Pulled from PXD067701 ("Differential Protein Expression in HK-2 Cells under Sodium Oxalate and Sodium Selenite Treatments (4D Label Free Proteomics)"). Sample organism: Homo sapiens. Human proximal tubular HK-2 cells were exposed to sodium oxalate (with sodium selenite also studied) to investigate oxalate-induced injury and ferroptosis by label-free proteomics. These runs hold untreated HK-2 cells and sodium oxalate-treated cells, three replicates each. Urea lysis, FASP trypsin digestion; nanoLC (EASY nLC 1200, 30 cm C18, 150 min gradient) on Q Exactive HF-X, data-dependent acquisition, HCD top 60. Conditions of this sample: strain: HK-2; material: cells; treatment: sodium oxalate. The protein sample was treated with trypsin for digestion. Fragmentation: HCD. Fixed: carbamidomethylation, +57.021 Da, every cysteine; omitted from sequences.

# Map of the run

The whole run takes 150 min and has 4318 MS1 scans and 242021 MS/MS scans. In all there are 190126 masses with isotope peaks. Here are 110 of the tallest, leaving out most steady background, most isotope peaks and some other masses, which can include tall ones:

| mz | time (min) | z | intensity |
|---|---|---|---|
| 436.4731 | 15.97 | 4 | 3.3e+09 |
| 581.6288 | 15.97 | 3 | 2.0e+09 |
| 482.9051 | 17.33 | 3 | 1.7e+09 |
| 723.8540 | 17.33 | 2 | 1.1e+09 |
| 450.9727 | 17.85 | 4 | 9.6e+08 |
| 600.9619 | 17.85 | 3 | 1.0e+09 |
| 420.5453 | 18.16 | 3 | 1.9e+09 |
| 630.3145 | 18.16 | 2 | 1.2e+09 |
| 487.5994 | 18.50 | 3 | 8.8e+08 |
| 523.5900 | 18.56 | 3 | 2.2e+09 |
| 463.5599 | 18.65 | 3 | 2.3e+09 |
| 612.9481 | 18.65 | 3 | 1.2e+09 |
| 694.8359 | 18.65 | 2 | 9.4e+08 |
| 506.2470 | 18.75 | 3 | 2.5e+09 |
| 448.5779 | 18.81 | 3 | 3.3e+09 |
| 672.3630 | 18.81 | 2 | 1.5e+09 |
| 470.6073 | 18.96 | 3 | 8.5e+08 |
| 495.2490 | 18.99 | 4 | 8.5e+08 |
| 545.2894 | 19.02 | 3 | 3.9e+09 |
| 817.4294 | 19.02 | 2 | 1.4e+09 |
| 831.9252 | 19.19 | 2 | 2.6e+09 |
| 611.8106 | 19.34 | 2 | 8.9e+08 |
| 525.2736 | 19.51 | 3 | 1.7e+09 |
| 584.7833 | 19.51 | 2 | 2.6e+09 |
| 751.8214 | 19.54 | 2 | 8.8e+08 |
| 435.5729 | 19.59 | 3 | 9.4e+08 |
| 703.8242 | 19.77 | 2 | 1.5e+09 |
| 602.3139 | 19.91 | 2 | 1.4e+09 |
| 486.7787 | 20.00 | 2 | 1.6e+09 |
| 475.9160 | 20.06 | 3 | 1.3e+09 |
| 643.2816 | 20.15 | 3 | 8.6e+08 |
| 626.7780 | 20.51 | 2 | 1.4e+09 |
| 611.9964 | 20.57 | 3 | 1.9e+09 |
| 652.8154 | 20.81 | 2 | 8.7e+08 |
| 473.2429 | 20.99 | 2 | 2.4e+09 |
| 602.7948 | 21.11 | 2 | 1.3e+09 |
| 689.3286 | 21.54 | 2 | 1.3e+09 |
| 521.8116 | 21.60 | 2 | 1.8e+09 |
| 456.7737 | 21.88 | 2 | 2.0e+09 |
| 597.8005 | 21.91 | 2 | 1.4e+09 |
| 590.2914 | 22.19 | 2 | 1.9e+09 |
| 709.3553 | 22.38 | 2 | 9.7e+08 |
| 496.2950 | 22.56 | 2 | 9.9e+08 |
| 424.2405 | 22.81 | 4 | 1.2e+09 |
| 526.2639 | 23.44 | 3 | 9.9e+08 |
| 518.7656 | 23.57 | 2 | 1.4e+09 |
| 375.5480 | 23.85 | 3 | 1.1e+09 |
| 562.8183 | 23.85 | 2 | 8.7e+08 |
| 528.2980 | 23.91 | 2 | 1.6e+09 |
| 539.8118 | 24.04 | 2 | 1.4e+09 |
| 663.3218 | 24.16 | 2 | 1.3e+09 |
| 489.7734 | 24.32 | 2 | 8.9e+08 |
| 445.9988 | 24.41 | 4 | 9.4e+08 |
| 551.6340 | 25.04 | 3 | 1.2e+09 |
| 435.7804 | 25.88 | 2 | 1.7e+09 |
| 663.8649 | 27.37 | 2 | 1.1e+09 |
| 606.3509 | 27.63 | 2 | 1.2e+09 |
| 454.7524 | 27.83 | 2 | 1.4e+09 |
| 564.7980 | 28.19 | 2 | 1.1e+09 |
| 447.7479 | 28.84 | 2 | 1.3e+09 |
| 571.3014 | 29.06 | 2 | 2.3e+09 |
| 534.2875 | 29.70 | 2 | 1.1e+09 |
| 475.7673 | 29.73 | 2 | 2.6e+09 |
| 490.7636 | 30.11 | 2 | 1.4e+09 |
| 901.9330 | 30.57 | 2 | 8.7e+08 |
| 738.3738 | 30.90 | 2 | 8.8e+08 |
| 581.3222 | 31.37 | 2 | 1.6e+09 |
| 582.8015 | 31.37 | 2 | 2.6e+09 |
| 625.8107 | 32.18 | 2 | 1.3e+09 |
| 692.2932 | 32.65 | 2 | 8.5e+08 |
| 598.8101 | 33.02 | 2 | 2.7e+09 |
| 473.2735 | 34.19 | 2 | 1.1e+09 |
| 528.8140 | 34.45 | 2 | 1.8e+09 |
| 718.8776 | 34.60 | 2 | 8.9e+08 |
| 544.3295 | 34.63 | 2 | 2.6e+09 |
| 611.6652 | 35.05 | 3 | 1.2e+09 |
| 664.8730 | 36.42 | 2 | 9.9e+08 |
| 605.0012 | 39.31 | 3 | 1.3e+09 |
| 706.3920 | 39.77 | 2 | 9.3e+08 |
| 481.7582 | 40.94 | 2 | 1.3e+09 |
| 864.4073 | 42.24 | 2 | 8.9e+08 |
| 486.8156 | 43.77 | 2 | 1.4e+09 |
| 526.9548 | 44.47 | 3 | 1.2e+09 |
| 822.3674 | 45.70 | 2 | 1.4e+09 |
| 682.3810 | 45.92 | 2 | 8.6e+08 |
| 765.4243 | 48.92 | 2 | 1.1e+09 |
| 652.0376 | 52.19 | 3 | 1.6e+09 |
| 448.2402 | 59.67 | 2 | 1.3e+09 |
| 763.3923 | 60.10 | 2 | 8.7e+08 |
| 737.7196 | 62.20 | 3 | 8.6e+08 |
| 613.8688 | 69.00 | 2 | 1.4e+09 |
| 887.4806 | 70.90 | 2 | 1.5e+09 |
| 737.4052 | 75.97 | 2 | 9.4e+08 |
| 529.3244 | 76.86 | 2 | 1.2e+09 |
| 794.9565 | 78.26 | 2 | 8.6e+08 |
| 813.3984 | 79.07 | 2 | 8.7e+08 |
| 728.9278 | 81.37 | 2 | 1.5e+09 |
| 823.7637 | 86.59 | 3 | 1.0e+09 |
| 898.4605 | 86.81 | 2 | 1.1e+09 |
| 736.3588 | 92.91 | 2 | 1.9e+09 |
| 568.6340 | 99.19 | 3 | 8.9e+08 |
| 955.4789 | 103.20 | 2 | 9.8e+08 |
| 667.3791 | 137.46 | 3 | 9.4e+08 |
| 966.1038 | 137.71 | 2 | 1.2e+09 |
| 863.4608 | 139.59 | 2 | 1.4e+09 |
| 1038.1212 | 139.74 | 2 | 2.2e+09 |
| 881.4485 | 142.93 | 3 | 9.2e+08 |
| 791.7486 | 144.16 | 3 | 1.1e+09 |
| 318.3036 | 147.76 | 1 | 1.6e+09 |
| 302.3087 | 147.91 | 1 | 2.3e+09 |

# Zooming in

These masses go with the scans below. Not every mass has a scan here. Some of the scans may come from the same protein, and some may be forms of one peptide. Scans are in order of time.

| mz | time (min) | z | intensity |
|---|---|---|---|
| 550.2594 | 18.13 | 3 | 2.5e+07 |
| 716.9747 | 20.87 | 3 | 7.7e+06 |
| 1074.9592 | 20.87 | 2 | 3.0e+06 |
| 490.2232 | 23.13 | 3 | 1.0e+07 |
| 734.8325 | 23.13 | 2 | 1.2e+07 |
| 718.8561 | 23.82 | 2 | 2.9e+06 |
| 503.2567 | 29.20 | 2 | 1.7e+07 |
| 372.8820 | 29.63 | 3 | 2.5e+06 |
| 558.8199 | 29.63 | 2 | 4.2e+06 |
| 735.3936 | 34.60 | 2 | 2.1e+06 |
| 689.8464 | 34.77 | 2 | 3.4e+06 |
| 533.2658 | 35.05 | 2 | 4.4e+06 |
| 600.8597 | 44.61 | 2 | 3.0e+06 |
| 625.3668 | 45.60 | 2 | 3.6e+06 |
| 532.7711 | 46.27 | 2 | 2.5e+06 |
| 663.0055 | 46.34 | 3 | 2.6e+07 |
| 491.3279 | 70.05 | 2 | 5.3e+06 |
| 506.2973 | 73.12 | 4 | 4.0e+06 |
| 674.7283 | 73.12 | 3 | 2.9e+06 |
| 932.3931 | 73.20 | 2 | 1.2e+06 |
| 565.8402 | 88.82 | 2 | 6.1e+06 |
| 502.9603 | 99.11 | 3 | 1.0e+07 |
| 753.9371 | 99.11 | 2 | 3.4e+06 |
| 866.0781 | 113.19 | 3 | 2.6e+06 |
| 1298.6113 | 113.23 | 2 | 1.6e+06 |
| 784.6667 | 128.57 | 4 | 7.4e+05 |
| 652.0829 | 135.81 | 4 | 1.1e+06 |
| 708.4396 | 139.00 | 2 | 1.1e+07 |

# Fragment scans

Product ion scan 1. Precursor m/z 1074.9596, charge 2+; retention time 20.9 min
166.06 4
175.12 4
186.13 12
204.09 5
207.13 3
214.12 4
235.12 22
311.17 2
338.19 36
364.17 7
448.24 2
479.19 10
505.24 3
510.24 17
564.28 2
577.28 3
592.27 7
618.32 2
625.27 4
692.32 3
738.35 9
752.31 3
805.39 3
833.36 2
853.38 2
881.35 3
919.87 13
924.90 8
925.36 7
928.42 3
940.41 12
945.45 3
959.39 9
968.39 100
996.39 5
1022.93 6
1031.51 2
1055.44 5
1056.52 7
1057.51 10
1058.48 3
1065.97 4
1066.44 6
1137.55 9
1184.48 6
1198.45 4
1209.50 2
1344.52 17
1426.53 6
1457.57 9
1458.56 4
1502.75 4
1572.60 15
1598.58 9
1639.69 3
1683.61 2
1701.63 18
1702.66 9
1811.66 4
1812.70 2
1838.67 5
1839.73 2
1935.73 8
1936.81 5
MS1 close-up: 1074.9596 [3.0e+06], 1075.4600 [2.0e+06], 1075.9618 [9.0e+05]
Top hit: NVPHEDICEDSDIDGDYR
Est. probability: 0.99
Competing matches: none
Source protein: Importin subunit alpha-3 (KPNA4, O00629)
Peak assignments: 175.12 y1+ | 338.19 y2+ | 510.24 y4+ | 625.27 y5+ | 738.35 y6+ | 853.38 y7+ | 940.41 y8+ | 1055.44 y9+ | 1184.48 y10+ | 1344.52 y11+ | 919.87 y15++ | 968.39 y16++ | 214.12 b2+ | 311.17 b3+ | 448.24 b4+ | 577.28 b5+ | 805.39 b7+ | 1209.50 b10+ | 1639.69 b14+ | 959.39 y16-H2O++ | 186.13 a2+ | 1066.44 p-NH3++ | 207.13 int PH-CO | 235.12 int PH | 364.17 int PHE | 479.19 int PHED | 592.27 int PHEDI | 752.31 int PHEDIC

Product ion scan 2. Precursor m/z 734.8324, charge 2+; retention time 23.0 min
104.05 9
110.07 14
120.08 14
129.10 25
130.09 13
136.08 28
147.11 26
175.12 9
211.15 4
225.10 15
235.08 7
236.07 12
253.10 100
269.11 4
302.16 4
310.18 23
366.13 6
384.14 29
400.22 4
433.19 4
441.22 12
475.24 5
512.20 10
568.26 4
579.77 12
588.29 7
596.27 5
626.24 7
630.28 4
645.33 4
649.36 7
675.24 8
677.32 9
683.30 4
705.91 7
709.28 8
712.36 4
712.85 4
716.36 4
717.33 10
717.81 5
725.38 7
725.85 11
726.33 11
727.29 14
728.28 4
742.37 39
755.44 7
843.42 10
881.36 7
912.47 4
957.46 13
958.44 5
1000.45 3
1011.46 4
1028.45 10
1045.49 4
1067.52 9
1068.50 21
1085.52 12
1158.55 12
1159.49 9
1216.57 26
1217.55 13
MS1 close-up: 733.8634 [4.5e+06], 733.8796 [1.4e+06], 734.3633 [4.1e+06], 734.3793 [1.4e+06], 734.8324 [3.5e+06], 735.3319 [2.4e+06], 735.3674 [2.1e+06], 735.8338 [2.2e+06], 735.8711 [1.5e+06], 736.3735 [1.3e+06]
Top hit: DHMQNTPGFMYK
Est. probability: 0.99
Competing matches: none
Source protein: ATP-dependent RNA helicase DDX18 (DDX18, Q9NVP1)
Peak assignments: 147.11 y1+ | 310.18 y2+ | 441.22 y3+ | 588.29 y4+ | 742.37 y6+ | 843.42 y7+ | 957.46 y8+ | 1085.52 y9+ | 1216.57 y10+ | 677.32 y11++ | 253.10 b2+ | 384.14 b3+ | 512.20 b4+ | 626.24 b5+ | 727.29 b6+ | 881.36 b8+ | 1028.45 b9+ | 1159.49 b10+ | 129.10 y1-H2O+ | 130.09 y1-NH3+ | 1068.50 y9-NH3+ | 235.08 b2-H2O+ | 366.13 b3-H2O+ | 709.28 b6-H2O+ | 225.10 a2+ | 1000.45 a9+ | 269.11 int HM | 302.16 int PGF | 433.19 int PGFM | 104.05 imm(M) | 110.07 imm(H) | 120.08 imm(F) | 136.08 imm(Y)

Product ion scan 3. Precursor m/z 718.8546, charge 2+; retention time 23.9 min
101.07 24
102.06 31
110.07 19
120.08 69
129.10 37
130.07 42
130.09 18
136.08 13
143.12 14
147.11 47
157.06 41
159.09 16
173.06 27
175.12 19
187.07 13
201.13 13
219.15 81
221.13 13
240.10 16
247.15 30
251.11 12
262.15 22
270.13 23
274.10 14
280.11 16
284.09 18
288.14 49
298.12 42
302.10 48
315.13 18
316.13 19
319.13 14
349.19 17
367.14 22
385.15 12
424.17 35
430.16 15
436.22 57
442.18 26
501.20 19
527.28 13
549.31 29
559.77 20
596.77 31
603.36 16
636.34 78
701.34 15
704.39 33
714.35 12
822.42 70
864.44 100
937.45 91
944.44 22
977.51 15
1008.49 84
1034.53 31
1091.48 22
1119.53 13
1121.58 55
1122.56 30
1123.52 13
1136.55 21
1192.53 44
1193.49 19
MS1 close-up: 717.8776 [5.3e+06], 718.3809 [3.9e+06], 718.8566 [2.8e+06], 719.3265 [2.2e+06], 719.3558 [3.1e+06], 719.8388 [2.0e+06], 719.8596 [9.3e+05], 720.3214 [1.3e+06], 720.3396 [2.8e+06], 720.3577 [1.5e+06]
Top hit: EWSGICTTQQVK
Est. probability: 0.99
Competing matches: none
Source protein: General transcription factor 3C polypeptide 4 (GTF3C4, Q9UKN8)
Peak assignments: 147.11 y1+ | 603.36 y5+ | 704.39 y6+ | 864.44 y7+ | 977.51 y8+ | 1034.53 y9+ | 1121.58 y10+ | 316.13 b2+ | 129.10 y1-H2O+ | 130.09 y1-NH3+ | 298.12 b2-H2O+ | 385.15 b3-H2O+ | 442.18 b4-H2O+ | 102.06 a1+ | 288.14 a2+ | 101.07 imm(Q) | 159.09 imm(W)

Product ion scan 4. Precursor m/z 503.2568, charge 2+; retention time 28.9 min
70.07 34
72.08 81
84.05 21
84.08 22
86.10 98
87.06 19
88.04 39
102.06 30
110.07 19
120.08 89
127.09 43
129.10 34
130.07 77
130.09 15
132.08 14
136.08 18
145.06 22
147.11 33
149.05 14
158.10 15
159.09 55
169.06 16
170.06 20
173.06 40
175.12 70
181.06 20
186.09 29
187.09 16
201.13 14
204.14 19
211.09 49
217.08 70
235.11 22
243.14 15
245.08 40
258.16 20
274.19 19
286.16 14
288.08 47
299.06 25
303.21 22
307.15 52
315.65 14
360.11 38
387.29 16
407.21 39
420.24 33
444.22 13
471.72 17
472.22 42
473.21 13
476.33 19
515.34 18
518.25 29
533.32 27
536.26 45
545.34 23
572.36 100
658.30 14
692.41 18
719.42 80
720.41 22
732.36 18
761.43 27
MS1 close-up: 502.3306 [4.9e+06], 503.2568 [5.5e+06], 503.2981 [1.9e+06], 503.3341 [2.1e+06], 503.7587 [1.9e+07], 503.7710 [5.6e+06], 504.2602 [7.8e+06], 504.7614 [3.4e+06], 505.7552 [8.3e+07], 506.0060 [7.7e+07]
Top hit: DEDILCLK
Est. probability: 0.65
Competing matches: anything else - 0.35
Source protein: Transcription elongation factor SPT6 (SUPT6H, Q7KZ85), if the peptide is right
Peak assignments: 147.11 y1+ | 420.24 y3+ | 533.32 y4+ | 761.43 y6+ | 245.08 b2+ | 360.11 b3+ | 129.10 y1-H2O+ | 130.09 y1-NH3+ | 88.04 a1+ | 217.08 a2+ | 84.05 imm(E-H2O) | 84.08 imm(K-NH3) | 86.10 imm(L/I) | 102.06 imm(E)

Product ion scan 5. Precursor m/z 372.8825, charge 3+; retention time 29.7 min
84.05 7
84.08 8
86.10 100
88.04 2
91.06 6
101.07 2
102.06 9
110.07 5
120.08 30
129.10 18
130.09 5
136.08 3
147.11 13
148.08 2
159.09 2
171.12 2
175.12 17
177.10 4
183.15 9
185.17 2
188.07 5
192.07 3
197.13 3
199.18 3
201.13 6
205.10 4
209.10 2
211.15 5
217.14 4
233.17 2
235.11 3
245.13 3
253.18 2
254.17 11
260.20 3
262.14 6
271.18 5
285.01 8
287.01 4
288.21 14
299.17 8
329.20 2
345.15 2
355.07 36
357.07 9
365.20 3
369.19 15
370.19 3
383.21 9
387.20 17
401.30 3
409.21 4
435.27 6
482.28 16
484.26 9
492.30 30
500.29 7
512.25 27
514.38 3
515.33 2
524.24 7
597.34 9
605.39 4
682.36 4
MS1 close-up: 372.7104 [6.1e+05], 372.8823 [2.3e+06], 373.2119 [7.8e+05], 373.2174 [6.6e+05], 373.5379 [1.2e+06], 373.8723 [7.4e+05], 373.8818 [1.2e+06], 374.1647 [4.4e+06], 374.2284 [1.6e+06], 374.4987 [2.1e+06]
Top hit: RPEELGFLR
Est. probability: 0.99
Competing matches: none
Source protein: ATP-dependent RNA helicase DDX18 (DDX18, Q9NVP1)
Peak assignments: 175.12 y1+ | 288.21 y2+ | 435.27 y3+ | 492.30 y4+ | 605.39 y5+ | 254.17 b2+ | 383.21 b3+ | 512.25 b4+ | 682.36 b6+ | 271.18 y2-NH3+ | 365.20 b3-H2O+ | 484.26 a4+ | 171.12 int LG | 177.10 int GF-CO | 205.10 int GF | 84.05 imm(E-H2O) | 86.10 imm(L/I) | 102.06 imm(E) | 120.08 imm(F)

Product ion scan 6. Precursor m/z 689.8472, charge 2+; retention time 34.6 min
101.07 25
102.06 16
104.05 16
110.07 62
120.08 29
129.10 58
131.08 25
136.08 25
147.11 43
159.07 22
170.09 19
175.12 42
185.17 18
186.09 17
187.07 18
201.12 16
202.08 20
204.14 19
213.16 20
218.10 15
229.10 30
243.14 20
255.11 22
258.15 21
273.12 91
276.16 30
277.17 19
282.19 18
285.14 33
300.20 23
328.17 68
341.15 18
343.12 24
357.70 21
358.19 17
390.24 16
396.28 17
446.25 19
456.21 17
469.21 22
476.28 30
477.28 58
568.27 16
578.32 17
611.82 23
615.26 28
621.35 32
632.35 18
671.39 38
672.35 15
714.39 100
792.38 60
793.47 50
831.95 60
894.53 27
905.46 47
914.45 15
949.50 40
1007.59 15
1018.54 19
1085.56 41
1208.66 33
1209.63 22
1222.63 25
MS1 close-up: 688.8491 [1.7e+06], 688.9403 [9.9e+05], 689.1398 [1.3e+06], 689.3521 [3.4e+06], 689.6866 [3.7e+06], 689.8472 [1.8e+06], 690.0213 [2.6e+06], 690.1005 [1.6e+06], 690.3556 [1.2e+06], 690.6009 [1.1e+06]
Top hit: DSGTLLCTDVAAR
Est. probability: 0.90
Competing matches: none
Source protein: ATP-dependent RNA helicase DDX18 (DDX18, Q9NVP1)
Peak assignments: 175.12 y1+ | 632.35 y6+ | 792.38 y7+ | 905.46 y8+ | 1018.54 y9+ | 343.12 b4-H2O+ | 456.21 b5-H2O+

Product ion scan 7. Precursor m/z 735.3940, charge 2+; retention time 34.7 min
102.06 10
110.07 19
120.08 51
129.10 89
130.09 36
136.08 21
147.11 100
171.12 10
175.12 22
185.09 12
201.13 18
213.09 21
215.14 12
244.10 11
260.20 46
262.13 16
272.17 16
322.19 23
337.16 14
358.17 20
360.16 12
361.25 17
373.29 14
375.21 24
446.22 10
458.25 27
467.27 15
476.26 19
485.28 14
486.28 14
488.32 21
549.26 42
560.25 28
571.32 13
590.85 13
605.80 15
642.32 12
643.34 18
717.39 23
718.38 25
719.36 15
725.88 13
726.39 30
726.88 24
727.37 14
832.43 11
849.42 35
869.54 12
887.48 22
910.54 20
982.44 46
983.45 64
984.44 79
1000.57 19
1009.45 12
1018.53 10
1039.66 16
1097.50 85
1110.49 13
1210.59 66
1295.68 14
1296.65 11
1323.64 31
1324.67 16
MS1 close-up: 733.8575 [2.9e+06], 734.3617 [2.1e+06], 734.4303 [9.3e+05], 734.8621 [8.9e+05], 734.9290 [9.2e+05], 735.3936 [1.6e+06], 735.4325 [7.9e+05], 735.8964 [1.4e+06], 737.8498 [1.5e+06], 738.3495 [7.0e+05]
Top hit: SSDRNPPIDDLIK
Est. probability: 0.99
Competing matches: none
Source protein: Importin subunit alpha-3 (KPNA4, O00629) (or a close relative)
Peak assignments: 147.11 y1+ | 260.20 y2+ | 373.29 y3+ | 488.32 y4+ | 910.54 y8+ | 590.85 y10++ | 560.25 b5+ | 1097.50 b10+ | 549.26 b10++ | 1210.59 b11+ | 605.80 b11++ | 1323.64 b12+ | 129.10 y1-H2O+ | 130.09 y1-NH3+ | 849.42 b8-H2O+ | 1295.68 a12+ | 726.39 p-H2O++ | 726.88 p-NH3++

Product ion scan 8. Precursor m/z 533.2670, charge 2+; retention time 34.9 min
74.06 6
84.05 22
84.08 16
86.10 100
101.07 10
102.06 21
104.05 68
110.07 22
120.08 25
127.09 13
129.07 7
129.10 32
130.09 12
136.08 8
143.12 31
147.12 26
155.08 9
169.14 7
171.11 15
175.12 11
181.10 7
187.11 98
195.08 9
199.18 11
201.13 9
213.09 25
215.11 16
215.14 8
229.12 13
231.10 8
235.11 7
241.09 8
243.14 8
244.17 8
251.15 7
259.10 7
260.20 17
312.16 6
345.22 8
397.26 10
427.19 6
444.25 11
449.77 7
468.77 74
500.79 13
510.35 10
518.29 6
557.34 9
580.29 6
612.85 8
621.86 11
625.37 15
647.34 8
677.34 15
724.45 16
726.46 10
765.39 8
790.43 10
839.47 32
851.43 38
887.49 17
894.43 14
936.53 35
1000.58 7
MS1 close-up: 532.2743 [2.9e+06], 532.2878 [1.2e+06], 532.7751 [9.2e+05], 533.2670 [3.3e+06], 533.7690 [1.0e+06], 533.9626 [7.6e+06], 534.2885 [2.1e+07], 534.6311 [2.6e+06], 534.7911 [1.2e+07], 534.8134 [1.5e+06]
Top hit: DVGFEEELK
Est. probability: 0.80
Competing matches: anything else - 0.20
Source protein: ATP-dependent RNA helicase DDX18 (DDX18, Q9NVP1), if the peptide is right
Peak assignments: 147.12 y1+ | 260.20 y2+ | 518.29 y4+ | 647.34 y5+ | 851.43 y7+ | 215.11 b2+ | 129.10 y1-H2O+ | 130.09 y1-NH3+ | 187.11 a2+ | 84.05 imm(E-H2O) | 84.08 imm(K-NH3) | 86.10 imm(L/I) | 102.06 imm(E) | 120.08 imm(F)

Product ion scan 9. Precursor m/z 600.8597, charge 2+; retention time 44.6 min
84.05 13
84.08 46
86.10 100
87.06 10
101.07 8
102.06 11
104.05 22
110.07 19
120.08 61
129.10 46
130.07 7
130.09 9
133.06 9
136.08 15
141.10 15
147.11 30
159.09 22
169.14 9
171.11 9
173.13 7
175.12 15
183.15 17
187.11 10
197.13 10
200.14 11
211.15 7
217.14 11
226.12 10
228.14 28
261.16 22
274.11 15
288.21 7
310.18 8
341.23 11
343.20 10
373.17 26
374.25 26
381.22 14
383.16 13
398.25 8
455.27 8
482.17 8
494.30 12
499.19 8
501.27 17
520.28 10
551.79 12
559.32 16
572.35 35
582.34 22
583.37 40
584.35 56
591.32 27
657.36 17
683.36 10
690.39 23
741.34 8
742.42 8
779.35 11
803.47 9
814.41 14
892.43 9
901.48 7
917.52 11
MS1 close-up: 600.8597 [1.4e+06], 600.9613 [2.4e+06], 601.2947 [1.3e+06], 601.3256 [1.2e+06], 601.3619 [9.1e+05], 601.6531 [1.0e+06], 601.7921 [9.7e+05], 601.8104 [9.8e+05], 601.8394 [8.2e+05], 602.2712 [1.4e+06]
Top hit: LGLNLVASGGTAK
Est. probability: 0.99
Competing matches: none
Source protein: Bifunctional purine biosynthesis protein ATIC (ATIC, P31939)
Peak assignments: 147.11 y1+ | 520.28 y6+ | 591.32 y7+ | 690.39 y8+ | 803.47 y9+ | 917.52 y10+ | 171.11 b2+ | 129.10 y1-H2O+ | 130.09 y1-NH3+ | 200.14 y2-H2O+ | 381.22 b4-NH3+ | 494.30 b5-NH3+ | 84.08 imm(K-NH3) | 86.10 imm(L/I) | 87.06 imm(N)

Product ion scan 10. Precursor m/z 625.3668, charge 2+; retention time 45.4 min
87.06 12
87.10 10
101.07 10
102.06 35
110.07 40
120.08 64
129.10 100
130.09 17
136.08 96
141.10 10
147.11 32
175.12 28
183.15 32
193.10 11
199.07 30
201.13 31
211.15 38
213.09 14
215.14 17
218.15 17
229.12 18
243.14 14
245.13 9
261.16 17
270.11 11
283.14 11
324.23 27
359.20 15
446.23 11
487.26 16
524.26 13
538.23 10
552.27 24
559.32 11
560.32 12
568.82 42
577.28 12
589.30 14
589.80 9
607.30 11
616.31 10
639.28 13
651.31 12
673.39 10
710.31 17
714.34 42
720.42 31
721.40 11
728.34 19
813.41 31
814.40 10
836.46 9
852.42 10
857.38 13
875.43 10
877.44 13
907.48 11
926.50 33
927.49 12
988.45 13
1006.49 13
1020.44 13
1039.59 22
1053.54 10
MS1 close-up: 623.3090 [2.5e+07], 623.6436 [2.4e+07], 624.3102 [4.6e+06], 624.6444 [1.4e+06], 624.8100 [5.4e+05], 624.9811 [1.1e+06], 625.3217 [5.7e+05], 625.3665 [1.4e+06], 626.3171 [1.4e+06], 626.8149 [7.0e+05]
Top hit: LPILVHCLER
Est. probability: 0.99
Competing matches: none
Source protein: Importin subunit alpha-3 (KPNA4, O00629)
Peak assignments: 175.12 y1+ | 577.28 y4+ | 714.34 y5+ | 813.41 y6+ | 926.50 y7+ | 1039.59 y8+ | 568.82 y9++ | 211.15 b2+ | 324.23 b3+ | 560.32 y9-NH3++ | 183.15 a2+ | 102.06 imm(E) | 110.07 imm(H)

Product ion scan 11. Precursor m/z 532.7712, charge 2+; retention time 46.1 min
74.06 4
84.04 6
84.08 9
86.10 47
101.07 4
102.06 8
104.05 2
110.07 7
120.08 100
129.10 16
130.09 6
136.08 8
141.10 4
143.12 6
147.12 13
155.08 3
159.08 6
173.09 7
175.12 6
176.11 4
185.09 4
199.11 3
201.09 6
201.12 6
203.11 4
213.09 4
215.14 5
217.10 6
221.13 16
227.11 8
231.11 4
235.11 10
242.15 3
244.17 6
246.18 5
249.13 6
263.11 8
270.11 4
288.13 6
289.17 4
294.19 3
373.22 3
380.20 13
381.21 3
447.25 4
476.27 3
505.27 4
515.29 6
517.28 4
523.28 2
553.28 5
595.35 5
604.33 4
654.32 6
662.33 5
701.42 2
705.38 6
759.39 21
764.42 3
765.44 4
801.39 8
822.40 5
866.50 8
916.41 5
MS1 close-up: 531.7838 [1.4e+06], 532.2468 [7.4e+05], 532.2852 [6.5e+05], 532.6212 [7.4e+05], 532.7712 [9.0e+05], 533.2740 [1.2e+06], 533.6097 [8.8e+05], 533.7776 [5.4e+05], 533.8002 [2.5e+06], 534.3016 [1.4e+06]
Top hit: TGFPEMLGGR
Est. probability: 0.55
Competing matches: anything else - 0.45
Source protein: Bifunctional purine biosynthesis protein ATIC (ATIC, P31939), if the peptide is right
Peak assignments: 175.12 y1+ | 289.17 y3+ | 662.33 y6+ | 759.39 y7+ | 380.20 y7++ | 159.08 b2+ | 74.06 a1+ | 199.11 int PE-CO | 227.11 int PE | 84.04 imm(E-H2O) | 86.10 imm(L/I) | 102.06 imm(E) | 104.05 imm(M) | 120.08 imm(F)

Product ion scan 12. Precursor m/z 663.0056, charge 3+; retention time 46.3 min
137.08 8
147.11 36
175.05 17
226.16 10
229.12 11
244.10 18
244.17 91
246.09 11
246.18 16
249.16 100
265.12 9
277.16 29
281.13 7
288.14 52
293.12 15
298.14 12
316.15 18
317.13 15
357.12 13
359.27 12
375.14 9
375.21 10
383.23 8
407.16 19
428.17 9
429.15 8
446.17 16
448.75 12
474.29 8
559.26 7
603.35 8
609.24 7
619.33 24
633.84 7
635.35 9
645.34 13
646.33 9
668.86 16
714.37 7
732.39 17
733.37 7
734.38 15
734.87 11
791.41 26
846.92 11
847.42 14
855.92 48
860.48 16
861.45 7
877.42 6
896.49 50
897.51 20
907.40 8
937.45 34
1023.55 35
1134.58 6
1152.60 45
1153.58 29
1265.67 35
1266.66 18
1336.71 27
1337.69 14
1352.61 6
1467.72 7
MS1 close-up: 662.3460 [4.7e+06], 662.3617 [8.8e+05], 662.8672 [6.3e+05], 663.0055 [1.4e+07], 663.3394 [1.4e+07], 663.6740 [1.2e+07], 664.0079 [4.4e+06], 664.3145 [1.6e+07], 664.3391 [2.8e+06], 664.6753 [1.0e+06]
Top hit: LYGCLDRLFVCASWAR
Est. probability: 0.90
Competing matches: none
Source protein: Matrix metalloproteinase-23 (MMP23B, O75900)
Peak assignments: 1265.67 y10+ | 855.92 y14++ | 937.45 y15++ | 277.16 b2+ | 619.33 b10++ | 734.87 b12++ | 846.92 y14-H2O++ | 847.42 y14-NH3++ | 249.16 a2+ | 446.17 int GCLD

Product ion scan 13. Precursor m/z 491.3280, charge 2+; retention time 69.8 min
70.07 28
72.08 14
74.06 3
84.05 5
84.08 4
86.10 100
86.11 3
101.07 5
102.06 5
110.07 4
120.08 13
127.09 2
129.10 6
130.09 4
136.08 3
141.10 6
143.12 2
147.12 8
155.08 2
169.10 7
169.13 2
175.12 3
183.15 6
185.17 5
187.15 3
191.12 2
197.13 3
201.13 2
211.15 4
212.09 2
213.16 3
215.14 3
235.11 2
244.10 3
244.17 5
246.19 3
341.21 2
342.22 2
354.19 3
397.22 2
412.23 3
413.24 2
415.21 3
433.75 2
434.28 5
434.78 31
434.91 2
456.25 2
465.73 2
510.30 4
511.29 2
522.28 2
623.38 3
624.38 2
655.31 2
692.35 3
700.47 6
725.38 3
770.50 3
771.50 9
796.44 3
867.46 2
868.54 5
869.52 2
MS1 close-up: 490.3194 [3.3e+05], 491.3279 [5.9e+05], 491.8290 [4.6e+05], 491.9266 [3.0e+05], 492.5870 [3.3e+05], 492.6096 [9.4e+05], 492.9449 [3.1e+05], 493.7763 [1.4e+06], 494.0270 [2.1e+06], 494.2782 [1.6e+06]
Top hit: IPAVELIVK
Est. probability: 0.99
Competing matches: none
Source protein: ATP-dependent RNA helicase DDX18 (DDX18, Q9NVP1)
Peak assignments: 147.12 y1+ | 246.19 y2+ | 700.47 y6+ | 771.50 y7+ | 434.78 y8++ | 211.15 b2+ | 510.30 b5+ | 623.38 b6+ | 129.10 y1-H2O+ | 130.09 y1-NH3+ | 342.22 y6-NH3++ | 183.15 a2+ | 141.10 int PA-CO | 169.10 int PA | 185.17 int IV-CO | 213.16 int IV | 413.24 int AVEL | 70.07 imm(P) | 72.08 imm(V) | 84.05 imm(E-H2O) | 84.08 imm(K-NH3) | 86.10 imm(L/I) | 102.06 imm(E)

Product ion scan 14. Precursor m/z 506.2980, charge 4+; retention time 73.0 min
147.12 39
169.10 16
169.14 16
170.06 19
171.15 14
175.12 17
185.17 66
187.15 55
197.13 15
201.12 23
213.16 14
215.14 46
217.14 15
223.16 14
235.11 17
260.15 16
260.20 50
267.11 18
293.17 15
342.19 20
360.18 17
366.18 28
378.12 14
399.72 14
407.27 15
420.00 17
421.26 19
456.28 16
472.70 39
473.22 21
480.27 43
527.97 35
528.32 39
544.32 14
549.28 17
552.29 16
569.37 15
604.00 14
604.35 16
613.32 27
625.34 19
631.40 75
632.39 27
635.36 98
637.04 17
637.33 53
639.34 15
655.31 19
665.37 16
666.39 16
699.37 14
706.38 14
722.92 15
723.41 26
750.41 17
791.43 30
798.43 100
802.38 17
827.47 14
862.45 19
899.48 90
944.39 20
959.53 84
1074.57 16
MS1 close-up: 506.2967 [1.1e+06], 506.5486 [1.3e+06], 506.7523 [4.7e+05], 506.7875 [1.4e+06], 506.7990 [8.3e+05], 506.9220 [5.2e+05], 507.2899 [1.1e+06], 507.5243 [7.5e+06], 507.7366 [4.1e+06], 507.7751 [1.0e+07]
Top hit: IVVEHIIMKPACPLFVR
Est. probability: 0.99
Competing matches: none
Source protein: Transmembrane protein 33 (TMEM33, P57088)
Peak assignments: 175.12 y1+ | 421.26 y3+ | 631.40 y5+ | 791.43 y6+ | 862.45 y7+ | 959.53 y8+ | 480.27 y8++ | 544.32 y9++ | 666.39 y11++ | 722.92 y12++ | 527.97 y13+++ | 604.00 y15+++ | 637.04 y16+++ | 213.16 b2+ | 185.17 a2+ | 366.18 int VEH

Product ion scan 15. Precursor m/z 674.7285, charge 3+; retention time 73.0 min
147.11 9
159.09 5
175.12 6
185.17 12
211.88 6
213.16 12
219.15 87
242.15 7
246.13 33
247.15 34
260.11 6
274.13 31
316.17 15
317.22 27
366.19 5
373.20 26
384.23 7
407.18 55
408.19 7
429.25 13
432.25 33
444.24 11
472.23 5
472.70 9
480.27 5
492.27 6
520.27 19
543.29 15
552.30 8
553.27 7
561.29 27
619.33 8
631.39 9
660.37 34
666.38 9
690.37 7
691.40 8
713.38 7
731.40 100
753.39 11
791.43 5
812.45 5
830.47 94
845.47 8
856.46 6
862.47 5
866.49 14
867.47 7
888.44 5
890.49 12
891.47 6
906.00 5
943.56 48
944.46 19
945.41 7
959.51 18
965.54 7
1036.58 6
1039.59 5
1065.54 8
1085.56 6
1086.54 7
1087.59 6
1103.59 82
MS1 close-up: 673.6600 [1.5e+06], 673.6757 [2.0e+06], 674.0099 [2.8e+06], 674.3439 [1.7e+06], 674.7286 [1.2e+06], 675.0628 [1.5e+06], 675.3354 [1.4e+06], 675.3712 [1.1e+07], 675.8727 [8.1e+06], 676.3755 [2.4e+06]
The same neutral mass as scan 14, at another charge and at about the same time. The peaks in common include scan 14's b2+, y1+, y5+, y6+, y7+, y8+, y8++ and y11++.
Top hit: IVVEHIIMKPACPLFVR
Est. probability: 0.90
Competing matches: none
Source protein: Transmembrane protein 33 (TMEM33, P57088)
Peak assignments: 175.12 y1+ | 631.39 y5+ | 791.43 y6+ | 862.47 y7+ | 959.51 y8+ | 480.27 y8++ | 666.38 y11++ | 213.16 b2+ | 691.40 b6+ | 866.49 b15-NH3++ | 185.17 a2+

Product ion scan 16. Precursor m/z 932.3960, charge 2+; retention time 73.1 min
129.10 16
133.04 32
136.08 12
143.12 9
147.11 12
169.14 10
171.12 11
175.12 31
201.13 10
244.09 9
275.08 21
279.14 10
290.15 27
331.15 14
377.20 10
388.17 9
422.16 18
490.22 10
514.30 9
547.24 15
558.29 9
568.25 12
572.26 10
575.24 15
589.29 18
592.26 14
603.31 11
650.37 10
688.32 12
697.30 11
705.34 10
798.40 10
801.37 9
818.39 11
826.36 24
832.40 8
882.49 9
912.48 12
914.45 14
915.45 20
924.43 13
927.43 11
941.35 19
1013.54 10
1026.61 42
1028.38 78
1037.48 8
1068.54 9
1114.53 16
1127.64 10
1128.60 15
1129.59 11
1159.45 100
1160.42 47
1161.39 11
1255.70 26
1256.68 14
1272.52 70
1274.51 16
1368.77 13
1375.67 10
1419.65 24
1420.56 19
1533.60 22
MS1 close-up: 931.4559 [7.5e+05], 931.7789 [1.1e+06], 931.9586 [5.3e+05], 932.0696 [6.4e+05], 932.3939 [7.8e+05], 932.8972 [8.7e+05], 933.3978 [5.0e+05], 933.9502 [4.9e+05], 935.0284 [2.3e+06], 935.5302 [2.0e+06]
Top hit: GLCNFLMSDEEYDDR
Est. probability: 0.99
Competing matches: none
Source protein: General transcription factor 3C polypeptide 4 (GTF3C4, Q9UKN8)
Peak assignments: 175.12 y1+ | 290.15 y2+ | 941.35 y7+ | 1028.38 y8+ | 1159.45 y9+ | 1272.52 y10+ | 1533.60 y12+ | 171.12 b2+ | 331.15 b3+ | 592.26 b5+ | 705.34 b6+ | 575.24 b5-NH3+ | 688.32 b6-NH3+ | 818.39 b7-H2O+ | 143.12 a2+ | 422.16 int EEY | 133.04 imm(C(cam)) | 136.08 imm(Y)

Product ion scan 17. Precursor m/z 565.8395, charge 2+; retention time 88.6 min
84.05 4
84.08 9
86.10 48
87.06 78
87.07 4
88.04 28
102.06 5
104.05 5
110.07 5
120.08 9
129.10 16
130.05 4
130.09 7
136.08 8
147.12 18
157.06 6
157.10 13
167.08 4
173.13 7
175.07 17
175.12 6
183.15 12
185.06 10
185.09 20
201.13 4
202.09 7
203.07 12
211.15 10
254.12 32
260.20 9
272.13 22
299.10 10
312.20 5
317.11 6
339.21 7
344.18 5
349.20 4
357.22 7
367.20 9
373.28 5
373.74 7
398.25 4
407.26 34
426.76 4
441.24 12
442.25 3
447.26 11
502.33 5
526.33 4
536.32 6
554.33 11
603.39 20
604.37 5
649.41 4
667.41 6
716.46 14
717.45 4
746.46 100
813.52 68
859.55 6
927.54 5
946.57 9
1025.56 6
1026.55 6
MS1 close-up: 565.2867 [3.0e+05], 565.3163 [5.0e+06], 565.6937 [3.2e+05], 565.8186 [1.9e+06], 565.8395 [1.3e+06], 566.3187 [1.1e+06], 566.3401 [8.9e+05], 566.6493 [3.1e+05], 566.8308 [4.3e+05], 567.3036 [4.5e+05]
Top hit: SPSIPITFLR
Est. probability: 0.99
Competing matches: none
Source protein: Importin subunit alpha-3 (KPNA4, O00629) (or a close relative)
Peak assignments: 175.12 y1+ | 536.32 y4+ | 649.41 y5+ | 746.46 y6+ | 373.74 y6++ | 859.55 y7+ | 946.57 y8+ | 185.09 b2+ | 272.13 b3+ | 167.08 b2-H2O+ | 254.12 b3-H2O+ | 367.20 b4-H2O+ | 157.10 a2+ | 312.20 int PIT | 86.10 imm(L/I) | 120.08 imm(F)

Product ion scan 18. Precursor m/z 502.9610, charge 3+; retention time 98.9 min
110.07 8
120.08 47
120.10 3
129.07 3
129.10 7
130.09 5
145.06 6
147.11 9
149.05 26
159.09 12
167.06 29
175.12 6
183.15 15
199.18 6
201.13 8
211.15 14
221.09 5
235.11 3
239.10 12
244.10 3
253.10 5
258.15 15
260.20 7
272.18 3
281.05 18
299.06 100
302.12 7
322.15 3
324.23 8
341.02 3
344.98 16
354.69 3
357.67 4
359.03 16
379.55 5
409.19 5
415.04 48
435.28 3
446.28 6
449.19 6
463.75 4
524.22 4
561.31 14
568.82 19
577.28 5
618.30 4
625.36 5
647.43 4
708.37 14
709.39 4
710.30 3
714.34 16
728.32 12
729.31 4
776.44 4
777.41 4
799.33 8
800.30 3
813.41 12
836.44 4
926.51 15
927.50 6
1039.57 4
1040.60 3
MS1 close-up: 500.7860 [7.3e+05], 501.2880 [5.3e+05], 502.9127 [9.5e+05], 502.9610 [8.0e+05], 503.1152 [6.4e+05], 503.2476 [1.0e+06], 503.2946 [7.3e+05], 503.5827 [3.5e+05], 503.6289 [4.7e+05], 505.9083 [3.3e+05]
Relative to scan 10, this peptide measures about 257.14 Da heavier. Shared peaks include that scan's y1+, y4+, y5+, y6+, y7+, y8+ and y9++.
Top hit: SGILPILVHCLER
Est. probability: 0.99
Competing matches: none
Source protein: Importin subunit alpha-3 (KPNA4, O00629)
Peak assignments: 175.12 y1+ | 577.28 y4+ | 714.34 y5+ | 357.67 y5++ | 813.41 y6+ | 926.51 y7+ | 463.75 y7++ | 1039.57 y8+ | 568.82 y9++ | 625.36 y10++ | 145.06 b2+ | 258.15 b3+ | 110.07 imm(H)

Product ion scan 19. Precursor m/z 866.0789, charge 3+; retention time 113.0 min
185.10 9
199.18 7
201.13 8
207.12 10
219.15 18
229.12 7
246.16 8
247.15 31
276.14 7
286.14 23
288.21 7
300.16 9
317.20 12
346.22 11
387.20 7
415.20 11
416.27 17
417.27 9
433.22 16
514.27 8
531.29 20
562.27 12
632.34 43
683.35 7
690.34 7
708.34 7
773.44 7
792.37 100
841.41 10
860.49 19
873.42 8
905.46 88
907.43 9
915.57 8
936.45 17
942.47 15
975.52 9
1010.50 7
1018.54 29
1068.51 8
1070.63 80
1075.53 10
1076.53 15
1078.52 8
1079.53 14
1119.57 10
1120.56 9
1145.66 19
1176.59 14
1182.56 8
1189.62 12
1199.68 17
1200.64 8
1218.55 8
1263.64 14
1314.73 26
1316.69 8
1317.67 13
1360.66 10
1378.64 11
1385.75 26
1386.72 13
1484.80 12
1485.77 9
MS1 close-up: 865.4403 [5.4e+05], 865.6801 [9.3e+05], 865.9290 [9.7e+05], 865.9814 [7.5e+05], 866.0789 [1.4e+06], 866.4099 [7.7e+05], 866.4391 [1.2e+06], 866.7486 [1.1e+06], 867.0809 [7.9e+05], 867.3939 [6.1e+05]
Compared with scan 6, this peptide measures about 1217.54 Da heavier. The peaks in common include scan 6's y6+, y7+, y8+ and y9+.
Top hit: TTTFFQFCNADSGTLLCTDVAAR
Est. probability: 0.90
Competing matches: none
Source protein: ATP-dependent RNA helicase DDX18 (DDX18, Q9NVP1)
Peak assignments: 531.29 y5+ | 632.34 y6+ | 792.37 y7+ | 905.46 y8+ | 1018.54 y9+ | 1119.57 y10+ | 1176.59 y11+ | 1263.64 y12+ | 1378.64 y13+ | 873.42 b7+ | 514.27 y5-NH3+ | 1360.66 y13-H2O+ | 185.10 b2-H2O+ | 286.14 b3-H2O+ | 433.22 b4-H2O+ | 708.34 b6-H2O+

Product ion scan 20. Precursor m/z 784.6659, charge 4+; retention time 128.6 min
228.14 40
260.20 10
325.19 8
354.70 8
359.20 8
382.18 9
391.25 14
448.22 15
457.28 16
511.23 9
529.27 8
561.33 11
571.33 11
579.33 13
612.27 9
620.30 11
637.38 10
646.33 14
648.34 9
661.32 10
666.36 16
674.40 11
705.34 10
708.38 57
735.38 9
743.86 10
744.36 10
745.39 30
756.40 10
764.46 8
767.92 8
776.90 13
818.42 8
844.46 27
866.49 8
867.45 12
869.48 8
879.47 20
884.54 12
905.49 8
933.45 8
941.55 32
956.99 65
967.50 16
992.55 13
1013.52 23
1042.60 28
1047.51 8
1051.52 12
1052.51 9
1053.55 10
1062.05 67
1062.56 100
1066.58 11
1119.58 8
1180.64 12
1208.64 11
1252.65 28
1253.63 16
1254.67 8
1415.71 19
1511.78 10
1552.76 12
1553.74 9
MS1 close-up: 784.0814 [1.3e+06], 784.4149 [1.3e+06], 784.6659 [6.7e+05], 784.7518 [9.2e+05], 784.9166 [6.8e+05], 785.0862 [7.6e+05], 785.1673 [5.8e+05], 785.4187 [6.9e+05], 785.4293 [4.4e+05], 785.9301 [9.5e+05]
Top hit: THGIAVSPCGAYLAIITTEGMIN(deam)GLHPVNK
Est. probability: 0.90
Competing matches: none
Source protein: General transcription factor 3C polypeptide 4 (GTF3C4, Q9UKN8)
Peak assignments: 457.28 y4+ | 764.46 y7+ | 879.47 y8+ | 992.55 y9+ | 1180.64 y11+ | 869.48 y16++ | 579.33 b6+ | 666.36 b7+ | 1051.52 b11+ | 1511.78 b15+ | 756.40 b15++ | 646.33 y12-H2O++ | 561.33 b6-H2O+ | 648.34 b7-H2O+ | 745.39 b8-H2O+

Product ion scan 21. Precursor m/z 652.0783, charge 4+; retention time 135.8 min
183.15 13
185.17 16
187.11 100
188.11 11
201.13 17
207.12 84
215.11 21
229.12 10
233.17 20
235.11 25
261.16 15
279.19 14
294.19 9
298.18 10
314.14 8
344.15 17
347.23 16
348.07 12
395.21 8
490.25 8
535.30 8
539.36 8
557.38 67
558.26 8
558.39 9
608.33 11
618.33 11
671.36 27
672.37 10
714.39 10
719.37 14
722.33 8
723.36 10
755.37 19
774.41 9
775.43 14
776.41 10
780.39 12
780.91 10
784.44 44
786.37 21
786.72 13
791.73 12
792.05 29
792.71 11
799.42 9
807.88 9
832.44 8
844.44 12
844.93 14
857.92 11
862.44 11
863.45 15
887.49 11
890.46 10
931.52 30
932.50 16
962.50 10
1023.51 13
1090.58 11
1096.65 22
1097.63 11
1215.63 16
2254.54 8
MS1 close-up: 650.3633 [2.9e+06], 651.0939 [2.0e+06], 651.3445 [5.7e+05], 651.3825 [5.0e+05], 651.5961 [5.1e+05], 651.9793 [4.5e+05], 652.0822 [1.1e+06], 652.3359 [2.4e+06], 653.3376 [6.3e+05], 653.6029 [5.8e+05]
Top hit: DVQSMDELKDVYNHFLLYYGR
Est. probability: 0.90
Competing matches: none
Source protein: Transcription elongation factor SPT6 (SUPT6H, Q7KZ85)
Peak assignments: 395.21 y3+ | 558.26 y4+ | 671.36 y5+ | 784.44 y6+ | 931.52 y7+ | 780.39 y12++ | 844.44 y13++ | 215.11 b2+ | 792.05 b19+++ | 187.11 a2+ | 844.93 y13++ isotope

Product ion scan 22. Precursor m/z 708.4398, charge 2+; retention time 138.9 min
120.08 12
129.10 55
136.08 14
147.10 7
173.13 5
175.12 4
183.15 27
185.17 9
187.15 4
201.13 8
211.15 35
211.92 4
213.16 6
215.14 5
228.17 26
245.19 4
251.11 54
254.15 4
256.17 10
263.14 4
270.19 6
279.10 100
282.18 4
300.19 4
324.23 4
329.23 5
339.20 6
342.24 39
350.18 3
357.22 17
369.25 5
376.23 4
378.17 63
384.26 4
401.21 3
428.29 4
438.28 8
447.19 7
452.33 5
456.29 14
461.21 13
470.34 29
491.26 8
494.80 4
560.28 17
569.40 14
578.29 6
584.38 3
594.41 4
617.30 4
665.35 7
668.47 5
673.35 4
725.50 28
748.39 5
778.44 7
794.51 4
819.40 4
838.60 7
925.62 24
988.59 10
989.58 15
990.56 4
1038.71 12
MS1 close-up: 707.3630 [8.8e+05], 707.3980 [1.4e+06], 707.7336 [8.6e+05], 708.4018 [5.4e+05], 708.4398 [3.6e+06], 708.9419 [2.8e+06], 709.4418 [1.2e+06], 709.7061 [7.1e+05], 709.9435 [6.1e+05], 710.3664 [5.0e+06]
Top hit: DYVISLGVVKPLL
Est. probability: 0.99
Competing matches: none
Source protein: Importin subunit alpha-3 (KPNA4, O00629) (or a close relative)
Peak assignments: 245.19 y2+ | 342.24 y3+ | 470.34 y4+ | 668.47 y6+ | 725.50 y7+ | 925.62 y9+ | 1038.71 y10+ | 279.10 b2+ | 378.17 b3+ | 491.26 b4+ | 578.29 b5+ | 748.39 b7+ | 324.23 y3-H2O+ | 452.33 y4-H2O+ | 560.28 b5-H2O+ | 251.11 a2+ | 350.18 a3+ | 173.13 int IS-CO | 183.15 int PL-CO | 185.17 int VI-CO | 201.13 int IS | 211.15 int PL | 213.16 int VI | 228.17 int VK | 256.17 int GVV | 263.14 int YV | 282.18 int VIS-H2O | 300.19 int VIS | 357.22 int SLGV | 369.25 int LGVV | 376.23 int YVI | 384.26 int GVVK | 136.08 imm(Y)

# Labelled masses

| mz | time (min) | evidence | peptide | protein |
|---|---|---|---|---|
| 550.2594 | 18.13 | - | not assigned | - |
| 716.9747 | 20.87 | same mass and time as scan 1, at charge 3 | NVPHEDICEDSDIDGDYR | KPNA4 |
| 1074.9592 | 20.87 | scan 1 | NVPHEDICEDSDIDGDYR | KPNA4 |
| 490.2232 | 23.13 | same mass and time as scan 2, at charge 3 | DHMQNTPGFMYK | DDX18 |
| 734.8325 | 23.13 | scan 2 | DHMQNTPGFMYK | DDX18 |
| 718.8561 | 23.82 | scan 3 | EWSGICTTQQVK | GTF3C4 |
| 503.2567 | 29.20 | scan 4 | DEDILCLK (uncertain) | SUPT6H, if the peptide is right |
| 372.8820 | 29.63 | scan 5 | RPEELGFLR | DDX18 |
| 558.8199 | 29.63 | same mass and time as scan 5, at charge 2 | RPEELGFLR | DDX18 |
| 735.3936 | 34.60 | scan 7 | SSDRNPPIDDLIK | KPNA4 (or a close relative) |
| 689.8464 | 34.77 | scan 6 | DSGTLLCTDVAAR | DDX18 |
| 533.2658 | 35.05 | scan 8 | DVGFEEELK (uncertain) | DDX18, if the peptide is right |
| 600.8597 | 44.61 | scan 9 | LGLNLVASGGTAK | ATIC |
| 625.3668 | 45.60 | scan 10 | LPILVHCLER | KPNA4 |
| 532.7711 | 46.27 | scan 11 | TGFPEMLGGR (uncertain) | ATIC, if the peptide is right |
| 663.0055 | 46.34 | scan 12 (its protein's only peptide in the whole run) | LYGCLDRLFVCASWAR | MMP23B (rests on one peptide) |
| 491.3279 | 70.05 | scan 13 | IPAVELIVK | DDX18 |
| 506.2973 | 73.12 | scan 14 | IVVEHIIMKPACPLFVR | TMEM33 |
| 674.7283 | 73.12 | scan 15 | IVVEHIIMKPACPLFVR | TMEM33 |
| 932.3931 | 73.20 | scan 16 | GLCNFLMSDEEYDDR | GTF3C4 |
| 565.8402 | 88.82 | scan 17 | SPSIPITFLR | KPNA4 (or a close relative) |
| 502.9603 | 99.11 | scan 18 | SGILPILVHCLER | KPNA4 |
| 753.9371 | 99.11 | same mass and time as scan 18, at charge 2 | SGILPILVHCLER | KPNA4 |
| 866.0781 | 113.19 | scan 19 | TTTFFQFCNADSGTLLCTDVAAR | DDX18 |
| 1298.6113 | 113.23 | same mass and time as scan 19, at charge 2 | TTTFFQFCNADSGTLLCTDVAAR | DDX18 |
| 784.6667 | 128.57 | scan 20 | THGIAVSPCGAYLAIITTEGMIN(deam)GLHPVNK | GTF3C4 |
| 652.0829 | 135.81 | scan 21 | DVQSMDELKDVYNHFLLYYGR | SUPT6H |
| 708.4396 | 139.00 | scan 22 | DYVISLGVVKPLL | KPNA4 (or a close relative) |

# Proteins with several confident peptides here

- Scans 1, 7, 10, 17, 18 and 22: 6 peptides of Importin subunit alpha-3 (KPNA4, O00629). These scans cover residues 50-67, 100-125, 193-205 and 209-218 of its 521 residues. 3 of the peptides could also come from a close relative.
- Scans 2, 5, 6, 13 and 19: 5 peptides of ATP-dependent RNA helicase DDX18 (DDX18, Q9NVP1). These scans cover residues 235-243, 314-325, 465-487 and 531-539 of its 670 residues. Scan 8 may belong here too.
- Scans 3, 16 and 20: 3 peptides of General transcription factor 3C polypeptide 4 (GTF3C4, Q9UKN8). These scans cover residues 252-263, 477-506 and 711-725 of its 822 residues.